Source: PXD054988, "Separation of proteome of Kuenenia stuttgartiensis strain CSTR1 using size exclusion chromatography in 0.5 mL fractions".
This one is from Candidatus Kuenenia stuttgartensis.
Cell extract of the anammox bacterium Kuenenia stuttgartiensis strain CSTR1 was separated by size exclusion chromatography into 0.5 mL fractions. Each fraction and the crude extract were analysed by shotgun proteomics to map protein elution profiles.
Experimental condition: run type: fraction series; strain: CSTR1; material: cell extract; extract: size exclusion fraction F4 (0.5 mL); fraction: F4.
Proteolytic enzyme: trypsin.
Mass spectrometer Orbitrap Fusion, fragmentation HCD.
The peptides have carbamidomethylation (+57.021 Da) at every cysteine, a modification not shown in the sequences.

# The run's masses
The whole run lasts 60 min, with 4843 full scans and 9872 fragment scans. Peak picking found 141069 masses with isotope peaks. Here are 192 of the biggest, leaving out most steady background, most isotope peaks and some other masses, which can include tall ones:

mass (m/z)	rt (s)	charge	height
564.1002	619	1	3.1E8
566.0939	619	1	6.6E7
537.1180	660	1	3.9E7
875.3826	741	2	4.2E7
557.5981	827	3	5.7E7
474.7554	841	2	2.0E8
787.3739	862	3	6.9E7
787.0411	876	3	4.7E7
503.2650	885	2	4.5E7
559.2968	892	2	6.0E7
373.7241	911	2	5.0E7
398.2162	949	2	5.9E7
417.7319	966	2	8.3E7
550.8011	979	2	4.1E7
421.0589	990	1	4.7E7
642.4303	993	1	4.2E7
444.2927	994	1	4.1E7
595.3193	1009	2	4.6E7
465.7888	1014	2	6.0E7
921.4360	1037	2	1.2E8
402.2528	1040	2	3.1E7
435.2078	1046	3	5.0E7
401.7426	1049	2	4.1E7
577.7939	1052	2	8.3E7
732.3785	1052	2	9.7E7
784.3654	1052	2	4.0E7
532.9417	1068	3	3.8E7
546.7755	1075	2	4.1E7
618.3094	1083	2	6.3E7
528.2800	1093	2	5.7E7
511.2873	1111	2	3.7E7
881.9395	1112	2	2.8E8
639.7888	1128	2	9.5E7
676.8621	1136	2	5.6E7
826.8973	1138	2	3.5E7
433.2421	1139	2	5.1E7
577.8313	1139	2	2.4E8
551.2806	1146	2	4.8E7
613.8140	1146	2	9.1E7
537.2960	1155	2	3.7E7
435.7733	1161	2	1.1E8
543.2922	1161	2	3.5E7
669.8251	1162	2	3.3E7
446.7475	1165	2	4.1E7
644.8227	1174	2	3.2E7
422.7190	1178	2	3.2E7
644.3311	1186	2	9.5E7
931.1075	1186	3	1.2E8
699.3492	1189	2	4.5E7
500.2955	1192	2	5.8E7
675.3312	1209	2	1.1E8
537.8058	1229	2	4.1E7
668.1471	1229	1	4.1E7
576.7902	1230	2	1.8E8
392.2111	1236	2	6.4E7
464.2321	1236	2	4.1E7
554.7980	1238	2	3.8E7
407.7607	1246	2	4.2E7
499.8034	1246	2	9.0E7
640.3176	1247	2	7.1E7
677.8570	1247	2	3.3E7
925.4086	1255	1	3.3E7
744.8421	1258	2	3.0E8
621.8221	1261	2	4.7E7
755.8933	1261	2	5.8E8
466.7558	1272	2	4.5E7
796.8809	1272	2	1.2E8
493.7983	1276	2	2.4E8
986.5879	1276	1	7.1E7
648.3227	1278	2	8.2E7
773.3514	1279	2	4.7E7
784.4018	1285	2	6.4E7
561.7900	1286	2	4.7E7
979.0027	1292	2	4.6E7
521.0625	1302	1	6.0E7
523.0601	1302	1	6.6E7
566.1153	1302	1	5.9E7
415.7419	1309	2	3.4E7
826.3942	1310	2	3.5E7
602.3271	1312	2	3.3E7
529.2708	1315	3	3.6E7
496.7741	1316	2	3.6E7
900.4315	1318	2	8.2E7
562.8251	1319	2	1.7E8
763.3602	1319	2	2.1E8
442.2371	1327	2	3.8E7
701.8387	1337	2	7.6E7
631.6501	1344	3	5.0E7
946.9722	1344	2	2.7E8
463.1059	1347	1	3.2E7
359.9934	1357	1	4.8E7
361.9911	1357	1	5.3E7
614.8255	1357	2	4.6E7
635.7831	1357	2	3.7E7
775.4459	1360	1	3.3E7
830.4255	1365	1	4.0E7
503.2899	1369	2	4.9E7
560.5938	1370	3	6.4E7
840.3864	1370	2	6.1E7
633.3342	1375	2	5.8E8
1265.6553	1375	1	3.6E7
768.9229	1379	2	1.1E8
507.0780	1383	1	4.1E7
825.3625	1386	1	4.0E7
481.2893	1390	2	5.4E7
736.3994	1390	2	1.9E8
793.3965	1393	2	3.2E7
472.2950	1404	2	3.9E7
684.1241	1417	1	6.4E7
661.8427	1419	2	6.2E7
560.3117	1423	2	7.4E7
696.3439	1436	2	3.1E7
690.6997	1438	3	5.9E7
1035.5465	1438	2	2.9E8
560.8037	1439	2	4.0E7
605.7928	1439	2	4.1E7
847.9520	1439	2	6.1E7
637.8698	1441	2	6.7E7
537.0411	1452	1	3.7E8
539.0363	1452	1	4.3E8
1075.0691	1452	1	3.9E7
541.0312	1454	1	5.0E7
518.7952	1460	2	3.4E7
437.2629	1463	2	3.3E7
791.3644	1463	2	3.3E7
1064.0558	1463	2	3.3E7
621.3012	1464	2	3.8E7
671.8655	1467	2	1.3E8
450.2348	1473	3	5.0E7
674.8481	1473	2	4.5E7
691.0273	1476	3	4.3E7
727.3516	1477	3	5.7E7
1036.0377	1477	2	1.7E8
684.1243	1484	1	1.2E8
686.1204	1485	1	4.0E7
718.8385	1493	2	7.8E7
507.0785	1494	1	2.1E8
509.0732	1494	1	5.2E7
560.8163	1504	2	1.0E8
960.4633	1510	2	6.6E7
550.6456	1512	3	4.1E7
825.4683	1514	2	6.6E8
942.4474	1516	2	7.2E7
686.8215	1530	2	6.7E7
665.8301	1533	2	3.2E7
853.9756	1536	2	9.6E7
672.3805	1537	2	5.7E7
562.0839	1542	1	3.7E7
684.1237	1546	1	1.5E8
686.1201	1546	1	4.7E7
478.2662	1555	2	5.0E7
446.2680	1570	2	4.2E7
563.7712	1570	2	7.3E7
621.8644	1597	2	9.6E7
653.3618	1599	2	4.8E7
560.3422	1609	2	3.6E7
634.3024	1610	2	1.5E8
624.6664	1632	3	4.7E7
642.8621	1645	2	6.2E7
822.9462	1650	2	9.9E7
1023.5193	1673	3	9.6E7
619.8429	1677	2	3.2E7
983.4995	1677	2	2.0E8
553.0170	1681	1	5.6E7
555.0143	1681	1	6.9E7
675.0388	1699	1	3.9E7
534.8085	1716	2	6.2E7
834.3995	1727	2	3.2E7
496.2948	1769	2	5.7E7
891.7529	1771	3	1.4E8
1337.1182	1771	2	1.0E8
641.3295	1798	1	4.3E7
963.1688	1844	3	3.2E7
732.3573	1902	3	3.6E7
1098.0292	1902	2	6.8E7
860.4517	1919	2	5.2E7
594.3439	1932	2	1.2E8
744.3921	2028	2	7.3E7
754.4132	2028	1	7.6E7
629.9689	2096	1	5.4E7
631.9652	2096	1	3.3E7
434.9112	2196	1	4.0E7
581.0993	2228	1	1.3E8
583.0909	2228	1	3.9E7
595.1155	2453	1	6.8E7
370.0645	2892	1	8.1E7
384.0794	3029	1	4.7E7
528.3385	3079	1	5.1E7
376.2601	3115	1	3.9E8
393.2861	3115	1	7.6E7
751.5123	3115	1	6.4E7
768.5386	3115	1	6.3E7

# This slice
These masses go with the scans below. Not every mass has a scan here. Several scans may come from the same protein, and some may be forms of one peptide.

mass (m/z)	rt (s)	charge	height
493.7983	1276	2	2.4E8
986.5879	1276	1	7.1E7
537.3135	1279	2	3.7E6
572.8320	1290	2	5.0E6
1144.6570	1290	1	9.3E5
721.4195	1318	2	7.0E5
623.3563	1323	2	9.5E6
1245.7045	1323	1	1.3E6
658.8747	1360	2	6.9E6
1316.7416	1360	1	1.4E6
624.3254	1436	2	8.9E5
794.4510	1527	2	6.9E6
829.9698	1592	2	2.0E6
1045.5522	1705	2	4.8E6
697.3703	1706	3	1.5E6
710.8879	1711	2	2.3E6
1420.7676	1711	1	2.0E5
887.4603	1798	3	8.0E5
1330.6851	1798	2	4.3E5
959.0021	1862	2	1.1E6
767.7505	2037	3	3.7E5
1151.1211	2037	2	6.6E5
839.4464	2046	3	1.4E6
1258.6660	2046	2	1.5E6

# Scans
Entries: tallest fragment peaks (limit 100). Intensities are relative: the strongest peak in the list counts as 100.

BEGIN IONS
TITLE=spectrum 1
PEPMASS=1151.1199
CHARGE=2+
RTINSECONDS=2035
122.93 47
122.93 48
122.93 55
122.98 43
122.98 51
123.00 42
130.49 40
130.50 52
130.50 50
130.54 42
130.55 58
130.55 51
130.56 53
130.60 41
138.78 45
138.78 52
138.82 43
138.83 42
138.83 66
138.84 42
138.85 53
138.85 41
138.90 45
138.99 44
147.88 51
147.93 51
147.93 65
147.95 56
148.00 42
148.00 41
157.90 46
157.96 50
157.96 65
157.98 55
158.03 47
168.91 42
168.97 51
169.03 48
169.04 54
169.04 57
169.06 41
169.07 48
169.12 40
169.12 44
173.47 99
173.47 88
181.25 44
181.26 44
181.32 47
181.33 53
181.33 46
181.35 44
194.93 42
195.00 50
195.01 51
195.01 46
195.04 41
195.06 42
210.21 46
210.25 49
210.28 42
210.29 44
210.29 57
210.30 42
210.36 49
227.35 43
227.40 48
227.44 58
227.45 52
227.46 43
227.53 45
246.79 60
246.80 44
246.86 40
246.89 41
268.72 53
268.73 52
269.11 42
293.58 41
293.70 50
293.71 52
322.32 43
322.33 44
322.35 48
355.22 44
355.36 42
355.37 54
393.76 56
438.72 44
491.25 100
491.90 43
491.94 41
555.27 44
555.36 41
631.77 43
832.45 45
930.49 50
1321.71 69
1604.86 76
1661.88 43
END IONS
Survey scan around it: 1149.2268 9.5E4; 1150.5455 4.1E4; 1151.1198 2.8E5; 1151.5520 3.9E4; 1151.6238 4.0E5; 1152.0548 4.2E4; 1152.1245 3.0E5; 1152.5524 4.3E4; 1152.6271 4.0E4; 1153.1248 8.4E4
Proposed peptide: ITLGGPTGPSVTFQILEVTADGK
Conf.: 0.65
From: S-layer protein (KsCSTR_09970, A0A6G7GLF5, Kuenenia stuttgartiensis), if the peptide is right
Peak labels:
y5	491.25
y15	1604.86
y12	1321.71
y18++	930.49
y8	832.45
y16	1661.88

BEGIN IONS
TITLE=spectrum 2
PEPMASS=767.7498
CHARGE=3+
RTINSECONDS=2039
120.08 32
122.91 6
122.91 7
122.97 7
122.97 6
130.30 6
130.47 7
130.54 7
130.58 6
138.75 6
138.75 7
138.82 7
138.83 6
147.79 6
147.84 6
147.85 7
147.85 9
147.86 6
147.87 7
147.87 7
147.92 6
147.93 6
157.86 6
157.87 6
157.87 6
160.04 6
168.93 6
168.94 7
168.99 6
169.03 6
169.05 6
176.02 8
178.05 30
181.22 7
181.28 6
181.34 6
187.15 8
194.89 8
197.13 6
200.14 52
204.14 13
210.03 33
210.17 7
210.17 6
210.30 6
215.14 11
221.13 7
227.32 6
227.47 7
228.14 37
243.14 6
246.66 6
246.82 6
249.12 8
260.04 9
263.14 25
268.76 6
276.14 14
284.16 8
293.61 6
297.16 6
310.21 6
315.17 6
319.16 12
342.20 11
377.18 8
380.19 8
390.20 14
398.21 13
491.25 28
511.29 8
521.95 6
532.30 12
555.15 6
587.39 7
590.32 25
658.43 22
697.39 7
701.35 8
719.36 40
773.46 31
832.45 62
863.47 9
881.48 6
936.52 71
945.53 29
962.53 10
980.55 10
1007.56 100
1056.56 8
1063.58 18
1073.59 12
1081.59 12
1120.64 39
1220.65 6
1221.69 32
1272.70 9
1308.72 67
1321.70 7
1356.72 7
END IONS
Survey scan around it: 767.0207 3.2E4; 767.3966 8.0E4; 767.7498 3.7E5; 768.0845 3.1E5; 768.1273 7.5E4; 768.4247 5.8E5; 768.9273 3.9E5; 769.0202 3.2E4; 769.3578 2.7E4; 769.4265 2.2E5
Proposed peptide: ITLGGPTGPSVTFQILEVTADGK
Conf.: 0.99
From: S-layer protein (KsCSTR_09970, A0A6G7GLF5, Kuenenia stuttgartiensis)
Peak labels:
y8	832.45
y7	719.36
internal-LGG	228.14
Imm-F	120.08
y9	945.53
y5	491.25
y6	590.32
b12-H2O	1063.58
y4	390.20
y2	204.14
y3	319.16
y10	1073.59
b12	1081.59
internal-LEV	342.20
b2	215.14
b11-H2O	962.53
b11	980.55
b10-H2O	863.47
internal-PSV	284.16
a2	187.15
y10-NH3	1056.56
y7-H2O	701.35
internal-TFQ	377.18
b14	1356.72
y12	1321.70
b8	697.39
b2-H2O	197.13
y11	1220.65
b10	881.48
b3-H2O	310.21

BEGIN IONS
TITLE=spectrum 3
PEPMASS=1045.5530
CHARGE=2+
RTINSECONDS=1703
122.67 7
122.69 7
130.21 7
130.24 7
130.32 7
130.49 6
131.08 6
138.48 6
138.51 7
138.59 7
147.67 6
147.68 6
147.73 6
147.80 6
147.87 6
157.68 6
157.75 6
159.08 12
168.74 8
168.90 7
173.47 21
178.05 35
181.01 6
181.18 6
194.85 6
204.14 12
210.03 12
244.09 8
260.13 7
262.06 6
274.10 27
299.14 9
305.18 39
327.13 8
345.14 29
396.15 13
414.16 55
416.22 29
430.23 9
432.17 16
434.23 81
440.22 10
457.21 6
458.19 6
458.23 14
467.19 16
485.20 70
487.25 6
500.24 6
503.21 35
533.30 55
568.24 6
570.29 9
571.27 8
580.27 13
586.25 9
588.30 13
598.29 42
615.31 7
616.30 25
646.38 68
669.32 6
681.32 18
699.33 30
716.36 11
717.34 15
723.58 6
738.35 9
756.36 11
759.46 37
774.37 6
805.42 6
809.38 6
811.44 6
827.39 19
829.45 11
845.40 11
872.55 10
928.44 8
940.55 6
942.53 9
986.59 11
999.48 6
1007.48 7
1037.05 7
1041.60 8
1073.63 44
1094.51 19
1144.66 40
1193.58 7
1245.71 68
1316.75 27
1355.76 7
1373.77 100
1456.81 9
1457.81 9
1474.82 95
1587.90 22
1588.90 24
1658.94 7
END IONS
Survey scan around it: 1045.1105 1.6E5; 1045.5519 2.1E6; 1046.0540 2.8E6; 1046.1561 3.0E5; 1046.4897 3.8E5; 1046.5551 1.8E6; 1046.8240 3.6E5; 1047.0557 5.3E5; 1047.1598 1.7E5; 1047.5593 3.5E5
Proposed peptide: SATGDALTGATASNIILVETGK
Conf.: 0.99
From: S-layer protein (KsCSTR_09970, A0A6G7GLF5, Kuenenia stuttgartiensis)
Peak labels:
y14	1373.77
y15	1474.82
y4	434.23
b6-H2O	485.20
y6	646.38
y12	1245.71
b5-H2O	414.16
y5	533.30
y10	1073.63
b7-H2O	598.29
y11	1144.66
y3	305.18
y7	759.46
b6	503.21
b8-H2O	699.33
internal-ATGD	345.14
y4-H2O	416.22
y13	1316.75
internal-TGD	274.10
b7	616.30
y16 13C	1588.90
y16	1587.90
b10-H2O	827.39
b5	432.17
b8	717.34
a7	588.30
y2	204.14
b2	159.08
b9-H2O	756.36
b10	845.40
y9	986.59
y8	872.55
b4-H2O	299.14
y15-H2O 13C	1457.81
y15-H2O	1456.81
internal-GDA	244.09
b11-H2O	928.44
b3	260.13
y14-H2O	1355.76
y17	1658.94
p-NH3++	1037.05
b12-H2O	999.48
b9	774.37
a2	131.08

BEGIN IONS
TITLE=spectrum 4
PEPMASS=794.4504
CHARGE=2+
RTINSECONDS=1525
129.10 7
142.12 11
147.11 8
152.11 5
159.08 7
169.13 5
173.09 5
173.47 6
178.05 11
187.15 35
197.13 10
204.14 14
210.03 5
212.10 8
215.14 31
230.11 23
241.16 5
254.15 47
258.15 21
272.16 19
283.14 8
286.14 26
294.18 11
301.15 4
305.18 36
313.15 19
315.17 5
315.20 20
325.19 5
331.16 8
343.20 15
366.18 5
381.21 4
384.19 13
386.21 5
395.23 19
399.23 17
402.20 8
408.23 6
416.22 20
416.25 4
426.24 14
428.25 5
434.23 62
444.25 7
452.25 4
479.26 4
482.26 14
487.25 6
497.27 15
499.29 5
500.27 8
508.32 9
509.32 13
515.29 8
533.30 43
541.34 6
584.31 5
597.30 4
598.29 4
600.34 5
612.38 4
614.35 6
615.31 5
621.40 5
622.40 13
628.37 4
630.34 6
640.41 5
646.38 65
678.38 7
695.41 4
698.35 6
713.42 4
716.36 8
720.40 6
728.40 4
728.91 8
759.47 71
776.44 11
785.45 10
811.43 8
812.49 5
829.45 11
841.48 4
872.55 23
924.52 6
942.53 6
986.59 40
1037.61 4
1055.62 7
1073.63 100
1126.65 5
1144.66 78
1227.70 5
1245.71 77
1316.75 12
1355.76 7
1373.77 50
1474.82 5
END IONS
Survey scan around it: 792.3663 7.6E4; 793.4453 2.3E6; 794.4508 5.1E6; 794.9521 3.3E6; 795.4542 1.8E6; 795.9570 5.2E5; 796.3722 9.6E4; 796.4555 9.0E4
Against scan 3, this peptide measures about 502.21 Da lighter. Shared peaks include that scan's y8, y9, y10, y11, y12, y13, y14 and y15. Moved by the same mass: scan 3's b8 to 215.14 (b2 here), b9 to 272.16 (b3 here), b10 to 343.20 (b4 here).
Proposed peptide: LTGATASNIILVETGK
Conf.: 0.99
From: S-layer protein (KsCSTR_09970, A0A6G7GLF5, Kuenenia stuttgartiensis)
Peak labels:
y10	1073.63
y11	1144.66
y12	1245.71
y7	759.47
y6	646.38
y4	434.23
y14	1373.77
b3-H2O	254.15
y5	533.30
y9	986.59
y3	305.18
a2	187.15
b2	215.14
internal-TGA	230.11
y8	872.55
y4-H2O	416.22
a4	315.20
b3	272.16
b4	343.20
b6-H2O	497.27
y2	204.14
b5-H2O	426.24
y13	1316.75
b9	829.45
p-H2O++	785.45
b2-H2O	197.13
y1	147.11
b6	515.29
b8	716.36
y15-H2O++	728.91
b9-H2O	811.43
internal-TGA-H2O	212.10
internal-TGAT	331.16
y14-H2O	1355.76
b11	1055.62
y14-H2O++	678.38
internal-TG	159.08
b5	444.25
y1-H2O	129.10
b8-H2O	698.35
b10-H2O	924.52
b10	942.53
y12-H2O++	614.35
y12-H2O	1227.70
b7-H2O	584.31
y15	1474.82
internal-SNI	315.17
internal-AT	173.09
internal-SNII	428.25
internal-ASNI	386.21
b4-H2O	325.19
y11-H2O	1126.65
a5	416.25
y6-H2O	628.37
internal-GATA	301.15
b11-H2O	1037.61

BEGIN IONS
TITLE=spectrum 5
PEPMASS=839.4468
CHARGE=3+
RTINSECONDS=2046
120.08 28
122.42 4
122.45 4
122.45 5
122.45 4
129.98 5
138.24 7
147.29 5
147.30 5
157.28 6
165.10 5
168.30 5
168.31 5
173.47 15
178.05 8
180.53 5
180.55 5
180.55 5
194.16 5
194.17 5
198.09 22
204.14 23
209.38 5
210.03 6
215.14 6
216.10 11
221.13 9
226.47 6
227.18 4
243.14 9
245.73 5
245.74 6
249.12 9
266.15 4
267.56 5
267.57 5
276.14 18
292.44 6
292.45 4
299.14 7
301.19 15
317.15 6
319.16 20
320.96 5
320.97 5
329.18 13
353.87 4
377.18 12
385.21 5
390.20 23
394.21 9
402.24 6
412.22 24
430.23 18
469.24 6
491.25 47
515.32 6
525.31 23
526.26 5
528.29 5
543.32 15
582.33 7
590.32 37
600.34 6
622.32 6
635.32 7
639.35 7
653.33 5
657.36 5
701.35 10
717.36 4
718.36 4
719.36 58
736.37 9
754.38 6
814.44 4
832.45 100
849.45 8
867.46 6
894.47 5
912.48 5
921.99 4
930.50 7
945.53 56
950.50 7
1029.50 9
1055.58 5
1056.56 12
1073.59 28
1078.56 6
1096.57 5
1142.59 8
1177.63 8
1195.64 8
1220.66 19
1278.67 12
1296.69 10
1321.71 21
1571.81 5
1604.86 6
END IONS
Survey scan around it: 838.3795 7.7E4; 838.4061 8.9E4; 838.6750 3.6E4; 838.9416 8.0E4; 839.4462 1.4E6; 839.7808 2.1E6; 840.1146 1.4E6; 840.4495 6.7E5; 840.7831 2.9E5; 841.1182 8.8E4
Compared with scan 2, the neutral mass is about 215.09 Da heavier. Shared peaks include that scan's y5, y6, y7, y8, y9, y10, y11 and y12. Shifted by that mass: that scan's b2 to 430.23 (b5 here), b8 to 912.48 (b11 here), b10 to 1096.57 (b13 here), b11 to 1195.64 (b14 here), b12 to 1296.69 (b15 here).
Proposed peptide: GSAITLGGPTGPSVTFQILEVTADGK
Conf.: 0.99
From: S-layer protein (KsCSTR_09970, A0A6G7GLF5, Kuenenia stuttgartiensis)
Peak labels:
y8	832.45
y7	719.36
y9	945.53
y5	491.25
y6	590.32
y10	1073.59
Imm-F	120.08
b5-H2O	412.22
y2	204.14
y4	390.20
b6-H2O	525.31
b3-H2O	198.09
y12	1321.71
y3	319.16
y11	1220.66
b5	430.23
internal-FQ	276.14
a4	301.19
b6	543.32
b4	329.18
y10-NH3	1056.56
b15-H2O	1278.67
internal-TFQ	377.18
b3	216.10
b15	1296.69
y7-H2O	701.35
internal-TF-CO	221.13
internal-LE	243.14
internal-TF	249.12
b14	1195.64
b14-H2O	1177.63
y18++	930.50
b8-H2O	639.35
y19-NH3++	950.50
b7-H2O	582.33
b7	600.34
internal-IT	215.14
y15	1604.86
b13-H2O	1078.56
a6	515.32
a5	402.24
y10-H2O++	528.29
b11	912.48
b11-H2O	894.47
internal-PSVT	385.21
b8	657.36
y10-H2O	1055.58
b17	1571.81
b13	1096.57
y8-H2O	814.44
y18-NH3++	921.99
internal-IL	227.18

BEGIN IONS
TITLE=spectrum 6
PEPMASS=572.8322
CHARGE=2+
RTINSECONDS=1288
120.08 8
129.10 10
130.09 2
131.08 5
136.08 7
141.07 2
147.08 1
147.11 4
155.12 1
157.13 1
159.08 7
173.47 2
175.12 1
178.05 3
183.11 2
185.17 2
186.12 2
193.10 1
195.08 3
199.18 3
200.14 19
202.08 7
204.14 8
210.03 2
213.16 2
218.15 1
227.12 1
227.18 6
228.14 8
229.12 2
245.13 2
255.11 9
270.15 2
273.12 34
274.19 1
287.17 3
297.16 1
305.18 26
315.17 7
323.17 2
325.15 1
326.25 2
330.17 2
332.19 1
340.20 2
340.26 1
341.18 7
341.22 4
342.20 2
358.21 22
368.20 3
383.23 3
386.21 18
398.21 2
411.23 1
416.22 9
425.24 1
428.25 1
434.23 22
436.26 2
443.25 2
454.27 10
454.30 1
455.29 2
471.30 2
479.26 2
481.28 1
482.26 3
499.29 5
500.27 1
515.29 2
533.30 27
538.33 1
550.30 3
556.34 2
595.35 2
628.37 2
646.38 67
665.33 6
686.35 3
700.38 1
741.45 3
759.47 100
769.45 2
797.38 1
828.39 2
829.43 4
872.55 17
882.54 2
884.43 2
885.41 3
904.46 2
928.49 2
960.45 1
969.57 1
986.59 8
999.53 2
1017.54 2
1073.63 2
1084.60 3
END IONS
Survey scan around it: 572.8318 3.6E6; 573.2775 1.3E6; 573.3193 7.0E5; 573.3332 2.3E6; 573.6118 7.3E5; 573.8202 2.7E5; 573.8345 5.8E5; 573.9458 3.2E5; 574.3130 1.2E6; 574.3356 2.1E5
Against scan 4, the neutral mass is about 443.24 Da lighter. The peaks in common include that scan's y3, y4, y5, y6, y7, y8, y9 and y10. Moved by the same mass: scan 4's b8 to 273.12 (b3 here), b9 to 386.21 (b4 here), b10 to 499.29 (b5 here).
Proposed peptide: ASNIILVETGK
Conf.: 0.99
From: S-layer protein (KsCSTR_09970, A0A6G7GLF5, Kuenenia stuttgartiensis)
Peak labels:
y7	759.47
y6	646.38
b3	273.12
y5	533.30
y3	305.18
a4	358.21
y4	434.23
internal-NI-CO	200.14
b4	386.21
y8	872.55
y1-H2O	129.10
y4-H2O	416.22
b3-H2O	255.11
y2	204.14
internal-NI	228.14
y9	986.59
internal-SN	202.08
b2	159.08
internal-SNI	315.17
internal-II	227.18
a2	131.08
b5	499.29
y1	147.11
internal-NII	341.22
internal-II-CO	199.18
b5-NH3	482.26
y7-H2O	741.45
y3-H2O	287.17
b4-H2O	368.20
internal-ILV	326.25
y6-H2O	628.37
internal-LV	213.16
a3	245.13
internal-VE	229.12
internal-ILVE	455.29
internal-LVET	443.25
a5	471.30
internal-LVE	342.20
y5-H2O	515.29
y2-H2O	186.12
y10	1073.63
internal-LV-CO	185.17
y1-NH3	130.09
b2-H2O	141.07
internal-VET	330.17
b6-NH3	595.35
y9-NH3	969.57
internal-NIIL	454.30
internal-SNII	428.25
internal-IIL	340.26
internal-SNI-H2O	297.16
b5-H2O	481.28

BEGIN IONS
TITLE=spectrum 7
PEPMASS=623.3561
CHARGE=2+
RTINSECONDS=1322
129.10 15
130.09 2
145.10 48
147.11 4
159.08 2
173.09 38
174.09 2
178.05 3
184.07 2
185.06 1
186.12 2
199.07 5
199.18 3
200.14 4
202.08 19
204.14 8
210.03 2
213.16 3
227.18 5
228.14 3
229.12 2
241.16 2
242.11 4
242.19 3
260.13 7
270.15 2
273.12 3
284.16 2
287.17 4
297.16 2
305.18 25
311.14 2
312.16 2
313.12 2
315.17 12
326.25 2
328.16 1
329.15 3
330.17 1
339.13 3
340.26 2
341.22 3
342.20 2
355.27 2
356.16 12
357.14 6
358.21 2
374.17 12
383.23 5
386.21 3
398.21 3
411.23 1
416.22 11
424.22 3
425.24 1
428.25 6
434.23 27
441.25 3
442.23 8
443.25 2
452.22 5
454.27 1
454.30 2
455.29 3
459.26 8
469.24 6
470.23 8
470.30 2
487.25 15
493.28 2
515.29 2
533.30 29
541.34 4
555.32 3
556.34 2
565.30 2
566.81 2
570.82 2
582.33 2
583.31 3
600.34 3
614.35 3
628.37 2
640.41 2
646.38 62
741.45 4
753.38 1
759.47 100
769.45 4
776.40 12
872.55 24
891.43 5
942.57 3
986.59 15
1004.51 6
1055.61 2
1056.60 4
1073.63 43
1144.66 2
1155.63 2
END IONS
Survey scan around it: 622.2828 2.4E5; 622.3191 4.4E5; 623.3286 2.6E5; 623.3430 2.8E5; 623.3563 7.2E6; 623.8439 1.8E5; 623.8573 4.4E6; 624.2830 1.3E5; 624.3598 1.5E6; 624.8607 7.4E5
Relative to scan 6, the neutral mass is about 101.05 Da heavier. Shared peaks include that scan's y3, y4, y5, y6, y7, y8, y9 and y10. Shifted by that mass: scan 6's b2 to 260.13 (b3 here), b3 to 374.17 (b4 here), b4 to 487.25 (b5 here), b5 to 600.34 (b6 here).
Proposed peptide: TASNIILVETGK
Conf.: 0.99
From: S-layer protein (KsCSTR_09970, A0A6G7GLF5, Kuenenia stuttgartiensis)
Peak labels:
y7	759.47
y6	646.38
a2	145.10
y10	1073.63
b2	173.09
y5	533.30
y4	434.23
y3	305.18
y8	872.55
internal-SN	202.08
y1-H2O	129.10
y9	986.59
b5	487.25
internal-SNI	315.17
b4-H2O	356.16
b4	374.17
y4-H2O	416.22
b5-NH3	470.23
a5	459.26
y2	204.14
b3	260.13
b5-H2O	469.24
b4-NH3	357.14
internal-SNII	428.25
internal-II	227.18
y10-NH3	1056.60
y3-H2O	287.17
y1	147.11
b3-H2O	242.11
y7-H2O	741.45
internal-NI-CO	200.14
internal-NI	228.14
internal-LV	213.16
b6	600.34
internal-ASNI	386.21
internal-NII	341.22
internal-ILVE	455.29
b6-NH3	583.31
internal-II-CO	199.18
internal-ASN	273.12
p-H2O++	614.35
y10-H2O	1055.61
y11	1144.66
y6-H2O	628.37
b6-H2O	582.33
internal-NIIL	454.30
internal-SNI-H2O	297.16
internal-ILV	326.25
internal-SN-H2O	184.07
y5-H2O	515.29
y2-H2O	186.12
internal-VET-H2O	312.16
internal-LVET	443.25
internal-VE	229.12
internal-IIL	340.26
internal-LVE	342.20
internal-SN-CO	174.09
internal-AS	159.08
y1-NH3	130.09
internal-VET	330.17

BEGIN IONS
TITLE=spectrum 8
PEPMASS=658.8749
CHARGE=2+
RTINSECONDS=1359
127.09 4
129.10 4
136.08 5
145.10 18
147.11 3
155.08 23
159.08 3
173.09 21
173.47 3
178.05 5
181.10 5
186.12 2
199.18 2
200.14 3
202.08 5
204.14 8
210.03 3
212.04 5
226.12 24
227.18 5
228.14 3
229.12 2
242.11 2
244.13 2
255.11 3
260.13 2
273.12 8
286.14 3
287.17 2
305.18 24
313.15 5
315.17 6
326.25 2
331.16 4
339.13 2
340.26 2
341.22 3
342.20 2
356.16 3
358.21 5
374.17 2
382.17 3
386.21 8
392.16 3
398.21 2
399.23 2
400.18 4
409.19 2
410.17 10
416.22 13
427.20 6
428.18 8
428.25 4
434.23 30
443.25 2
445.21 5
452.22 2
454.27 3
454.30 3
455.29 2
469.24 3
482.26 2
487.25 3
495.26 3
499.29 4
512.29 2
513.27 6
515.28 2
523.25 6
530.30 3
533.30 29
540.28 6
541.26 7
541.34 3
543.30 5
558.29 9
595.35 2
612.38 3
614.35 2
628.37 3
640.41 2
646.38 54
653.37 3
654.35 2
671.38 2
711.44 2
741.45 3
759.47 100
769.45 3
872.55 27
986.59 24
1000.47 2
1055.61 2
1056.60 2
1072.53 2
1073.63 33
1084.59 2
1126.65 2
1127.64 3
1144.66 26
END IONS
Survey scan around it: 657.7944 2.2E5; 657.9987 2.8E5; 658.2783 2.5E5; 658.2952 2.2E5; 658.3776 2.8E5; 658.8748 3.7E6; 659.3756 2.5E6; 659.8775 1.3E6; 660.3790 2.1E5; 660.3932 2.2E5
Compared with scan 7, this peptide measures about 71.04 Da heavier. Shared peaks include that scan's y4, y5, y6, y7, y8, y9, y10 and y11. Moved by the same mass: scan 7's b2 to 244.13 (b3 here), b3 to 331.16 (b4 here), b4 to 445.21 (b5 here), b5 to 558.29 (b6 here), b6 to 671.38 (b7 here).
Proposed peptide: ATASNIILVETGK
Conf.: 0.99
From: S-layer protein (KsCSTR_09970, A0A6G7GLF5, Kuenenia stuttgartiensis)
Peak labels:
y7	759.47
y6	646.38
y10	1073.63
y4	434.23
y5	533.30
y8	872.55
y11	1144.66
y9	986.59
y3	305.18
b3-H2O	226.12
b2-H2O	155.08
b2	173.09
a2	145.10
y4-H2O	416.22
b6	558.29
y2	204.14
internal-ASNI	386.21
b5-NH3	428.18
internal-ASN	273.12
b6-NH3	541.26
b6-H2O	540.28
b5-H2O	427.20
internal-SNI	315.17
internal-SN	202.08
b5	445.21
internal-II	227.18
b4-H2O	313.15
y1-H2O	129.10
b4	331.16
internal-SNII	428.25
internal-NI-CO	200.14
y7-H2O	741.45
internal-AS	159.08
internal-NI	228.14
internal-NII	341.22
internal-NIIL	454.30
internal-ASN-H2O	255.11
a6	530.30
y1	147.11
b7-H2O	653.37
y6-H2O	628.37
y11-NH3	1127.64
b7	671.38
y3-H2O	287.17
y10-NH3	1056.60
b3	244.13
y10-H2O	1055.61
internal-TAS-H2O	242.11
internal-ILVE	455.29
y11-H2O	1126.65
b7-NH3	654.35
internal-LVET	443.25
internal-TASN	374.17
internal-ILV	326.25
internal-VE	229.12
internal-LVE	342.20
internal-II-CO	199.18
internal-TAS	260.13
y2-H2O	186.12
y5-H2O	515.28
internal-IIL	340.26
y12-H2O++	614.35

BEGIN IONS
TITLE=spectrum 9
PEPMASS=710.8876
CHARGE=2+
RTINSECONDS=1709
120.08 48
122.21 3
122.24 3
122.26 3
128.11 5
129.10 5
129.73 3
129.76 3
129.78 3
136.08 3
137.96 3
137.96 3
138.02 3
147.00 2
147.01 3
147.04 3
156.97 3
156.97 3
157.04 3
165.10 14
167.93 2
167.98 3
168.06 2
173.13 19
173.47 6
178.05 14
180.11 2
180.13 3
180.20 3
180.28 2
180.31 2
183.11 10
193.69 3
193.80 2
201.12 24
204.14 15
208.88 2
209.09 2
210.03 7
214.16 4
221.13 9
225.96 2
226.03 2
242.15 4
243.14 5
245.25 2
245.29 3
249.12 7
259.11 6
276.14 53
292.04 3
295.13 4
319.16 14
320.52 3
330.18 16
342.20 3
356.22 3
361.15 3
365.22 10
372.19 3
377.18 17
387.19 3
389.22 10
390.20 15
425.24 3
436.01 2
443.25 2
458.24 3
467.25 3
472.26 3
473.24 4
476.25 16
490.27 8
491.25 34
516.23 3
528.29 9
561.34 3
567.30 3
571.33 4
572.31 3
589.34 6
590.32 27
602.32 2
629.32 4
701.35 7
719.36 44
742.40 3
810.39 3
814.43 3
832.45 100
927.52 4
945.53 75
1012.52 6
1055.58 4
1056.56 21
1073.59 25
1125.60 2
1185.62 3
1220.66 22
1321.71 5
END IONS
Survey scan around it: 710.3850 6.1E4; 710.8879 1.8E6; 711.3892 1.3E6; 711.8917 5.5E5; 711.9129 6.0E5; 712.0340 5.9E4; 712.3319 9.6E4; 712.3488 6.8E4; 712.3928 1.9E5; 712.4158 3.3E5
Relative to scan 2, the neutral mass is about 880.47 Da lighter. The peaks in common include that scan's y5, y6, y7, y8, y9, y10, y11 and y12. Moved by the same mass: scan 2's b12 to 201.12 (b2 here), b14 to 476.25 (b4 here).
Proposed peptide: VTFQILEVTADGK
Conf.: 0.99
From: S-layer protein (KsCSTR_09970, A0A6G7GLF5, Kuenenia stuttgartiensis)
Peak labels:
y8	832.45
y9	945.53
internal-FQ	276.14
Imm-F	120.08
y7	719.36
y5	491.25
y6	590.32
y10	1073.59
b2	201.12
y11	1220.66
y10-NH3	1056.56
a2	173.13
internal-TFQ	377.18
b3-H2O	330.18
b4	476.25
y2	204.14
y4	390.20
y3	319.16
b2-H2O	183.11
internal-FQI	389.22
internal-TF-CO	221.13
y10-H2O++	528.29
internal-TFQI	490.27
internal-TF	249.12
y7-H2O	701.35
b5	589.34
internal-LE	243.14
y12	1321.71
y1-H2O	129.10
internal-QI-CO	214.16
internal-QI	242.15
y5-H2O	473.24
y9-H2O	927.52
y10-H2O	1055.58
b5-H2O	571.33
b5-NH3	572.31
b4-H2O	458.24
b7-NH3	814.43
internal-LEV	342.20
internal-ILE	356.22
a5	561.34
y4-H2O	372.19
internal-VTAD	387.19
y11-NH3++	602.32
internal-LEVT	443.25

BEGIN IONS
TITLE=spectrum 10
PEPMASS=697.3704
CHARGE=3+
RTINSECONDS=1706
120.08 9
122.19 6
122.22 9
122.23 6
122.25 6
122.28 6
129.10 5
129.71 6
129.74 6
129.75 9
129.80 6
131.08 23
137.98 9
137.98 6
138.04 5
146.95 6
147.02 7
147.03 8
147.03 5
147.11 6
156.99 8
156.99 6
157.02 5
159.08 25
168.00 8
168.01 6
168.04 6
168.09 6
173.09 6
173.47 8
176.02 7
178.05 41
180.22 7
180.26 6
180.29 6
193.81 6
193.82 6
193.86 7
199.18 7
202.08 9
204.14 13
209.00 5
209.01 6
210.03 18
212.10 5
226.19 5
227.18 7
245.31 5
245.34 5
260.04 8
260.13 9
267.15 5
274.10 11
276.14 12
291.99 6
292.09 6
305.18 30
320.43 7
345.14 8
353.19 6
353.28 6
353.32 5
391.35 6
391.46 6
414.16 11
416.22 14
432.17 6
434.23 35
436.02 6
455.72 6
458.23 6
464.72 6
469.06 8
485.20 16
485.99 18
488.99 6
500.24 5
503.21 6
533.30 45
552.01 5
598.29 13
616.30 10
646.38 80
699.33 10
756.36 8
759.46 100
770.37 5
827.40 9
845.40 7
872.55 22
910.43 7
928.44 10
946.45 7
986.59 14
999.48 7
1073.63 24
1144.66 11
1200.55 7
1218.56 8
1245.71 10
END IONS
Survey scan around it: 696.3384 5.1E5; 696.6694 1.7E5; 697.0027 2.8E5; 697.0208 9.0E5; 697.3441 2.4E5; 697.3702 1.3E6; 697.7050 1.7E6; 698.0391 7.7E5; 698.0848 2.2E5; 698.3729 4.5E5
Same neutral mass as scan 3, at another charge and at about the same time. The peaks in common include that scan's y5, y6, y7, y8, y9, y10, y11 and y12.
Proposed peptide: SATGDALTGATASNIILVETGK
Conf.: 0.99
From: S-layer protein (KsCSTR_09970, A0A6G7GLF5, Kuenenia stuttgartiensis)
Peak labels:
y7	759.46
y6	646.38
y5	533.30
y4	434.23
y3	305.18
b2	159.08
y10	1073.63
a2	131.08
y8	872.55
b6-H2O	485.20
y9	986.59
y4-H2O	416.22
b7-H2O	598.29
y2	204.14
internal-TGD	274.10
y11	1144.66
b5-H2O	414.16
b8-H2O	699.33
y12	1245.71
b7	616.30
b11-H2O	928.44
internal-SN	202.08
b3	260.13
b10-H2O	827.40
internal-ATGD	345.14
b9-H2O	756.36
b14	1218.56
internal-II	227.18
b12-H2O	999.48
internal-II-CO	199.18
b14-H2O	1200.55
b11	946.45
b10	845.40
internal-AT	173.09
b6	503.21
y1	147.11
b5	432.17
y1-H2O	129.10

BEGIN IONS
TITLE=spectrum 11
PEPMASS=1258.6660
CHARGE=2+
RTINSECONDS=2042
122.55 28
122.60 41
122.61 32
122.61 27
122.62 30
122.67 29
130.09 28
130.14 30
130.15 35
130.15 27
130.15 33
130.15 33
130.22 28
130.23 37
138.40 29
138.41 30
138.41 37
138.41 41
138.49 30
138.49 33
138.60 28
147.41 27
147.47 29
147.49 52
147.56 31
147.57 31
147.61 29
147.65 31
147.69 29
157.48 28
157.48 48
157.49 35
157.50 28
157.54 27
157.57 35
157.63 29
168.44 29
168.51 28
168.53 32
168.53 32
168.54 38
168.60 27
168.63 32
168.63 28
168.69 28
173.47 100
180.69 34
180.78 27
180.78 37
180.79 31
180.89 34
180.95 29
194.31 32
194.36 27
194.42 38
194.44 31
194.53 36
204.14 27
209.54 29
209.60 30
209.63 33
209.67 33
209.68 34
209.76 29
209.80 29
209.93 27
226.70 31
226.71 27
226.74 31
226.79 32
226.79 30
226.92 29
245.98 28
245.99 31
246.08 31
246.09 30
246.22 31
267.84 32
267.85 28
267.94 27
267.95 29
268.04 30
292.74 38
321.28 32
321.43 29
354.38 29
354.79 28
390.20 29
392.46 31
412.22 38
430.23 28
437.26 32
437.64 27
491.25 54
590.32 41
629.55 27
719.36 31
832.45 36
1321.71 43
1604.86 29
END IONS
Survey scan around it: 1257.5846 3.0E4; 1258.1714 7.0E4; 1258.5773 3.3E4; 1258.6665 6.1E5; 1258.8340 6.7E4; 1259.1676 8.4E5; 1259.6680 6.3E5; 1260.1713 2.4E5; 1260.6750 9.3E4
Same neutral mass as scan 5, in a different charge state and at about the same time. The peaks in common include that scan's y2, y4, y5, y6, y7, y8, y12 and y15.
Proposed peptide: GSAITLGGPTGPSVTFQILEVTADGK
Conf.: 0.90
From: S-layer protein (KsCSTR_09970, A0A6G7GLF5, Kuenenia stuttgartiensis)
Peak labels:
y5	491.25
y12	1321.71
y6	590.32
b5-H2O	412.22
y8	832.45
y7	719.36
y15	1604.86
y4	390.20
b5	430.23
y1-NH3	130.09
y2	204.14

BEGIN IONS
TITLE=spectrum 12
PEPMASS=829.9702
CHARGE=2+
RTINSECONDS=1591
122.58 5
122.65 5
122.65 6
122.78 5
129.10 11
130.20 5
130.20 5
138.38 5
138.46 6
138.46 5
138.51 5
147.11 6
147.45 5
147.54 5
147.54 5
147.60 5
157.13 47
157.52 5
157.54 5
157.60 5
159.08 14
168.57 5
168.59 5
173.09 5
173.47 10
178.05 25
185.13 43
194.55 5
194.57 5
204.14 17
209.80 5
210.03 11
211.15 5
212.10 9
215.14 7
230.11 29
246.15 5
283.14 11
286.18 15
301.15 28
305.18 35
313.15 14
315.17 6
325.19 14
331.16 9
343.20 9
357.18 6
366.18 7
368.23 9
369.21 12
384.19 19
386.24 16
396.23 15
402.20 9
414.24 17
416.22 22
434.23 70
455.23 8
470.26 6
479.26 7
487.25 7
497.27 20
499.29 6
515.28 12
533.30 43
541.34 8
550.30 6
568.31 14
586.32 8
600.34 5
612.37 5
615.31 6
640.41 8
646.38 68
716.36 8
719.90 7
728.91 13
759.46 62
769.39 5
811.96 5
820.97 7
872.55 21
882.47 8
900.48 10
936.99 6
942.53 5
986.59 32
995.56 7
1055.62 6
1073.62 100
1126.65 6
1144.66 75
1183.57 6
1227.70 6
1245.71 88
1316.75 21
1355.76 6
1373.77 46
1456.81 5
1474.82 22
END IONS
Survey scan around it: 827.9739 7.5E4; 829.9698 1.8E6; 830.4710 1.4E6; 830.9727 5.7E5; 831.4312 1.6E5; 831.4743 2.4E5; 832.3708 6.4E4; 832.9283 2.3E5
Relative to scan 4, the neutral mass is about 71.04 Da heavier. Recurring here: scan 4's y8, y9, y10, y11, y12, y13, y14 and y15. Moved by the same mass: that scan's b2 to 286.18 (b3 here), b3 to 343.20 (b4 here), b4 to 414.24 (b5 here), b5 to 515.28 (b6 here), b6 to 586.32 (b7 here).
Proposed peptide: ALTGATASNIILVETGK
Conf.: 0.99
From: S-layer protein (KsCSTR_09970, A0A6G7GLF5, Kuenenia stuttgartiensis)
Peak labels:
y10	1073.62
y12	1245.71
y11	1144.66
y4	434.23
y6	646.38
y7	759.46
a2	157.13
y14	1373.77
b2	185.13
y5	533.30
y3	305.18
y9	986.59
internal-TGA	230.11
internal-GATA	301.15
y15	1474.82
y4-H2O	416.22
y13	1316.75
y8	872.55
b6-H2O	497.27
y2	204.14
b5	414.24
a5	386.24
b5-H2O	396.23
b3	286.18
b4-H2O	325.19
b7-H2O	568.31
internal-TG	159.08
y15-H2O++	728.91
b6	515.28
y1-H2O	129.10
b10	900.48
internal-TGA-H2O	212.10
internal-TGAT	331.16
b4	343.20
b7	586.32
b10-H2O	882.47
b11-H2O	995.56
p-H2O++	820.97
internal-LT	215.14
y14-H2O	1355.76
y12-H2O	1227.70
y10-H2O	1055.62
y1	147.11
internal-SNI	315.17
b12	1126.65
internal-AT	173.09
b9-H2O	769.39
y15-H2O	1456.81

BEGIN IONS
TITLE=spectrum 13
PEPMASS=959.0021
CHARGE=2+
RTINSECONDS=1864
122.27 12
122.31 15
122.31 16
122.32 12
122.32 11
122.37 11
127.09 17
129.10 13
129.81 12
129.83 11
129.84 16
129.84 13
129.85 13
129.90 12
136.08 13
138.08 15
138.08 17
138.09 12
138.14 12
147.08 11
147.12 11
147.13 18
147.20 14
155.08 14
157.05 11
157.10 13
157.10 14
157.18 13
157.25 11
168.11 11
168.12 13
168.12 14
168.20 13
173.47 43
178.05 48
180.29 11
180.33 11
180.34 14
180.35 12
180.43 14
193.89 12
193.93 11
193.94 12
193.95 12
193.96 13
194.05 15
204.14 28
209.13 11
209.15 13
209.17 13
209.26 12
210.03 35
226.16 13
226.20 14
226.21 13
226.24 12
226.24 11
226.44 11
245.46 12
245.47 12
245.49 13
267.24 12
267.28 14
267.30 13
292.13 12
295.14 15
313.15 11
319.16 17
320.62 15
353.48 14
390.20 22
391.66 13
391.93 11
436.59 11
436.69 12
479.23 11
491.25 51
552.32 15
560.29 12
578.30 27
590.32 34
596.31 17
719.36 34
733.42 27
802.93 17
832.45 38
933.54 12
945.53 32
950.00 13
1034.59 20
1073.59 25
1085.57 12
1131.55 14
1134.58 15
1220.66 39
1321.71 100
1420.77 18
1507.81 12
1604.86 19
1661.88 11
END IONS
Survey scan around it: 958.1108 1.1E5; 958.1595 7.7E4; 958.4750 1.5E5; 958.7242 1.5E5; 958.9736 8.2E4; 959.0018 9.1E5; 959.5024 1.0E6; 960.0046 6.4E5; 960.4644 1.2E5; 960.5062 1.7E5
Relative to scan 2, the neutral mass is about 384.24 Da lighter. Shared peaks include that scan's y5, y6, y7, y8, y9, y10, y11 and y12. Shifted by that mass: scan 2's b8 to 313.15 (b4 here), b11 to 596.31 (b7 here).
Proposed peptide: GPTGPSVTFQILEVTADGK
Conf.: 0.99
From: S-layer protein (KsCSTR_09970, A0A6G7GLF5, Kuenenia stuttgartiensis)
Peak labels:
y12	1321.71
y5	491.25
y11	1220.66
y8	832.45
y7	719.36
y6	590.32
y9	945.53
y2	204.14
b7-H2O	578.30
y10	1073.59
y4	390.20
y15	1604.86
y13	1420.77
y3	319.16
y15++	802.93
b7	596.31
a2	127.09
b4-H2O	295.14
b2	155.08
p-H2O++	950.00
y1-H2O	129.10
y14	1507.81
b11	1085.57
y16	1661.88
b4	313.15
b6-H2O	479.23

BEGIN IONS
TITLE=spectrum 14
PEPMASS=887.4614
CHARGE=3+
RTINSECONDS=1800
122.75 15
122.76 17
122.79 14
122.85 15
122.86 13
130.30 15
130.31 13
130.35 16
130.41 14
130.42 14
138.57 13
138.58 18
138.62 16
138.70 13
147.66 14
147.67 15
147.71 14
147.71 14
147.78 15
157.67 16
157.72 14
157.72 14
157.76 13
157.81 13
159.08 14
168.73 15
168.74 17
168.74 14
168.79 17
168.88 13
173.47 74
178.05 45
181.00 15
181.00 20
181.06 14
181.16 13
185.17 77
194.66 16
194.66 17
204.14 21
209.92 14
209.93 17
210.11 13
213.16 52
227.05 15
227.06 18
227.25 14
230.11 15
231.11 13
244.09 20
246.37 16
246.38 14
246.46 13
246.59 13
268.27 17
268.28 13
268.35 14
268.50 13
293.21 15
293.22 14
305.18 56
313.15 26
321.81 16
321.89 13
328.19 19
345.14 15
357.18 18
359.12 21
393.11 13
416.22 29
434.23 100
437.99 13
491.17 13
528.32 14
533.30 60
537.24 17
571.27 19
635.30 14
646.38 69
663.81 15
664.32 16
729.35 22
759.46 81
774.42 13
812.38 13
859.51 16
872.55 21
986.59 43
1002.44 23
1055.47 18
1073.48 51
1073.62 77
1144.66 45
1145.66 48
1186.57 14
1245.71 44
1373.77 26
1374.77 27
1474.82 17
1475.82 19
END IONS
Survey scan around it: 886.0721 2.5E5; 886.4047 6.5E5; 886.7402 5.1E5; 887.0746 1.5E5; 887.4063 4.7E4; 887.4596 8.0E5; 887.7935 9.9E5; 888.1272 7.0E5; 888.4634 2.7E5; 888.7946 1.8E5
Compared with scan 3, the neutral mass is about 570.27 Da heavier. Recurring here: scan 3's y7, y8, y9, y10, y11, y12, y14 and y15. Shifted by that mass: scan 3's b2 to 729.35 (b7 here), b5 to 1002.44 (b10 here), b6 to 1073.48 (b11 here), b7 to 1186.57 (b12 here).
Proposed peptide: VIDQDSATGDALTGATASNIILVETGK
Conf.: 0.99
From: S-layer protein (KsCSTR_09970, A0A6G7GLF5, Kuenenia stuttgartiensis)
Peak labels:
y4	434.23
y7	759.46
y10	1073.62
a2	185.17
y6	646.38
y5	533.30
y3	305.18
b2	213.16
b11	1073.48
y11 13C	1145.66
y11	1144.66
y12	1245.71
y9	986.59
y4-H2O	416.22
y14 13C	1374.77
y14	1373.77
b10	1002.44
b7	729.35
y2	204.14
y8	872.55
internal-DQD	359.12
internal-DQ	244.09
b3	328.19
y15 13C	1475.82
b5	571.27
internal-IDQ	357.18
b11-H2O	1055.47
y15	1474.82
internal-ATG	230.11
internal-ATGD	345.14
internal-SA	159.08
b12	1186.57
b8-H2O	812.38

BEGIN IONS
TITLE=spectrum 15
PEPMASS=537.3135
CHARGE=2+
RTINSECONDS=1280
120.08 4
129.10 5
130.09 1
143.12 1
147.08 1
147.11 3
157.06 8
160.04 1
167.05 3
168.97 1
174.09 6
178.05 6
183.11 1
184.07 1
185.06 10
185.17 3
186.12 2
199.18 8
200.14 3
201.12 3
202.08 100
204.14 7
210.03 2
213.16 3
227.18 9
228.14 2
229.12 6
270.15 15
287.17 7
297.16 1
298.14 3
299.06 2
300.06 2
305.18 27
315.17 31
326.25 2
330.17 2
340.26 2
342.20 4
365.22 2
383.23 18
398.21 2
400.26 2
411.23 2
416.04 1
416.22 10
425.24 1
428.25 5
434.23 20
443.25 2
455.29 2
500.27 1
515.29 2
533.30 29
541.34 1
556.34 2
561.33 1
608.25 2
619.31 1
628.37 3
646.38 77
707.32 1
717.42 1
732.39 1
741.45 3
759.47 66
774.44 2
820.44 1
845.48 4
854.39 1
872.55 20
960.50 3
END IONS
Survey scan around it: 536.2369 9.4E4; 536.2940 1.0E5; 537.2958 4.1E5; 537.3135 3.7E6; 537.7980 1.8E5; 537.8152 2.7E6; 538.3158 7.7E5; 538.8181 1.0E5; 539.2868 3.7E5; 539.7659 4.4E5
Relative to scan 6, the neutral mass is about 71.04 Da lighter. The peaks in common include that scan's y1, y2, y3, y4, y5, y6, y7 and y8. Shifted by that mass: that scan's b3 to 202.08 (b2 here), b4 to 315.17 (b3 here), b5 to 428.25 (b4 here).
Proposed peptide: SNIILVETGK
Conf.: 0.99
From: S-layer protein (KsCSTR_09970, A0A6G7GLF5, Kuenenia stuttgartiensis)
Peak labels:
b2	202.08
y6	646.38
y7	759.47
b3	315.17
y5	533.30
y3	305.18
y4	434.23
y8	872.55
y4-H2O	416.22
b2-NH3	185.06
internal-II	227.18
internal-II-CO	199.18
a3	287.17
y2	204.14
internal-VE	229.12
a2	174.09
b4	428.25
y1-H2O	129.10
internal-LVE	342.20
internal-LV	213.16
y1	147.11
b3-NH3	298.14
internal-NI-CO	200.14
y6-H2O	628.37
y7-H2O	741.45
internal-VE-CO	201.12
internal-LV-CO	185.17
internal-LVET	443.25
b4-NH3	411.23
internal-IIL	340.26
internal-ILVE	455.29
y2-H2O	186.12
internal-ILV	326.25
a4	400.26
y5-H2O	515.29
internal-VET	330.17
internal-NI	228.14
b3-H2O	297.16
b2-H2O	184.07
y1-NH3	130.09
b5	541.34

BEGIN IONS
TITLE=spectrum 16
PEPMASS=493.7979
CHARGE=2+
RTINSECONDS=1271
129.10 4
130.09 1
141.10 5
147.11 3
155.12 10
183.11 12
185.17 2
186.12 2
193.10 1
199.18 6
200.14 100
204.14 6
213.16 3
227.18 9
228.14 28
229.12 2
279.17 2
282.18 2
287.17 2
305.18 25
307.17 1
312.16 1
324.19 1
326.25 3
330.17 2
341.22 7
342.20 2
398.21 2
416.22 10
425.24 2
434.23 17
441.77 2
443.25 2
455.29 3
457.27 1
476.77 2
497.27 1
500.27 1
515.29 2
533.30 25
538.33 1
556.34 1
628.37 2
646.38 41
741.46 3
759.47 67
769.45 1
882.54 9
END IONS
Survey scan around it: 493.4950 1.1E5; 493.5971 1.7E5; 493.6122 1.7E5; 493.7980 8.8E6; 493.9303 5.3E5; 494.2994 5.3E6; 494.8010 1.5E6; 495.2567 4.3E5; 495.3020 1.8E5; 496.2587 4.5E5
Compared with scan 15, this peptide measures about 87.03 Da lighter. The peaks in common include that scan's y1, y2, y3, y4, y5, y6 and y7. Moved by the same mass: that scan's b3 to 228.14 (b2 here), b4 to 341.22 (b3 here).
Proposed peptide: NIILVETGK
Conf.: 0.99
From: S-layer protein (KsCSTR_09970, A0A6G7GLF5, Kuenenia stuttgartiensis)
Peak labels:
a2	200.14
y7	759.47
y6	646.38
b2	228.14
y5	533.30
y3	305.18
y4	434.23
y4-H2O	416.22
internal-II	227.18
b3	341.22
y2	204.14
internal-II-CO	199.18
y1-H2O	129.10
y7-H2O	741.46
internal-LV	213.16
internal-ILV	326.25
y1	147.11
internal-ILVE	455.29
internal-LVE	342.20
internal-VE	229.12
y5-H2O	515.29
internal-LVET	443.25
y6-H2O	628.37
internal-LV-CO	185.17
y3-H2O	287.17
internal-VET	330.17
y2-H2O	186.12
b3-NH3	324.19
y1-NH3	130.09
internal-VET-H2O	312.16

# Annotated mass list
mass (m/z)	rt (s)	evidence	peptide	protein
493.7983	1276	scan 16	NIILVETGK	S-layer protein (A0A6G7GLF5)
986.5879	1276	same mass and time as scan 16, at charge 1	NIILVETGK	S-layer protein (A0A6G7GLF5)
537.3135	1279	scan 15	SNIILVETGK	S-layer protein (A0A6G7GLF5)
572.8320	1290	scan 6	ASNIILVETGK	S-layer protein (A0A6G7GLF5)
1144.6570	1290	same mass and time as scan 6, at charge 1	ASNIILVETGK	S-layer protein (A0A6G7GLF5)
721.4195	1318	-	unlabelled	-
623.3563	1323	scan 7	TASNIILVETGK	S-layer protein (A0A6G7GLF5)
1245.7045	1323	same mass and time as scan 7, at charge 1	TASNIILVETGK	S-layer protein (A0A6G7GLF5)
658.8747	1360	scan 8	ATASNIILVETGK	S-layer protein (A0A6G7GLF5)
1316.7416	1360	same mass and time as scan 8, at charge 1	ATASNIILVETGK	S-layer protein (A0A6G7GLF5)
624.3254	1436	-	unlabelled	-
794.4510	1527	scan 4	LTGATASNIILVETGK	S-layer protein (A0A6G7GLF5)
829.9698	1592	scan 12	ALTGATASNIILVETGK	S-layer protein (A0A6G7GLF5)
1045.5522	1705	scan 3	SATGDALTGATASNIILVETGK	S-layer protein (A0A6G7GLF5)
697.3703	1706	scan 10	SATGDALTGATASNIILVETGK	S-layer protein (A0A6G7GLF5)
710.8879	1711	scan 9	VTFQILEVTADGK	S-layer protein (A0A6G7GLF5)
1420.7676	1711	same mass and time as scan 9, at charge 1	VTFQILEVTADGK	S-layer protein (A0A6G7GLF5)
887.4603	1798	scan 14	VIDQDSATGDALTGATASNIILVETGK	S-layer protein (A0A6G7GLF5)
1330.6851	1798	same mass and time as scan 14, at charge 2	VIDQDSATGDALTGATASNIILVETGK	S-layer protein (A0A6G7GLF5)
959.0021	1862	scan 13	GPTGPSVTFQILEVTADGK	S-layer protein (A0A6G7GLF5)
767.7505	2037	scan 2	ITLGGPTGPSVTFQILEVTADGK	S-layer protein (A0A6G7GLF5)
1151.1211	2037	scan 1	ITLGGPTGPSVTFQILEVTADGK (uncertain)	S-layer protein (A0A6G7GLF5), if the peptide is right
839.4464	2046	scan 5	GSAITLGGPTGPSVTFQILEVTADGK	S-layer protein (A0A6G7GLF5)
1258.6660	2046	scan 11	GSAITLGGPTGPSVTFQILEVTADGK	S-layer protein (A0A6G7GLF5)

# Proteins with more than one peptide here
- Scans 2, 3, 4, 5, 6, 7, 8, 9, 10, 11, 12, 13, 14, 15 and 16: 13 peptides of S-layer protein (KsCSTR_09970, A0A6G7GLF5, Kuenenia stuttgartiensis). These scans cover residues 258-284 and 322-347 of its 1563 residues. Scan 1 may belong here too.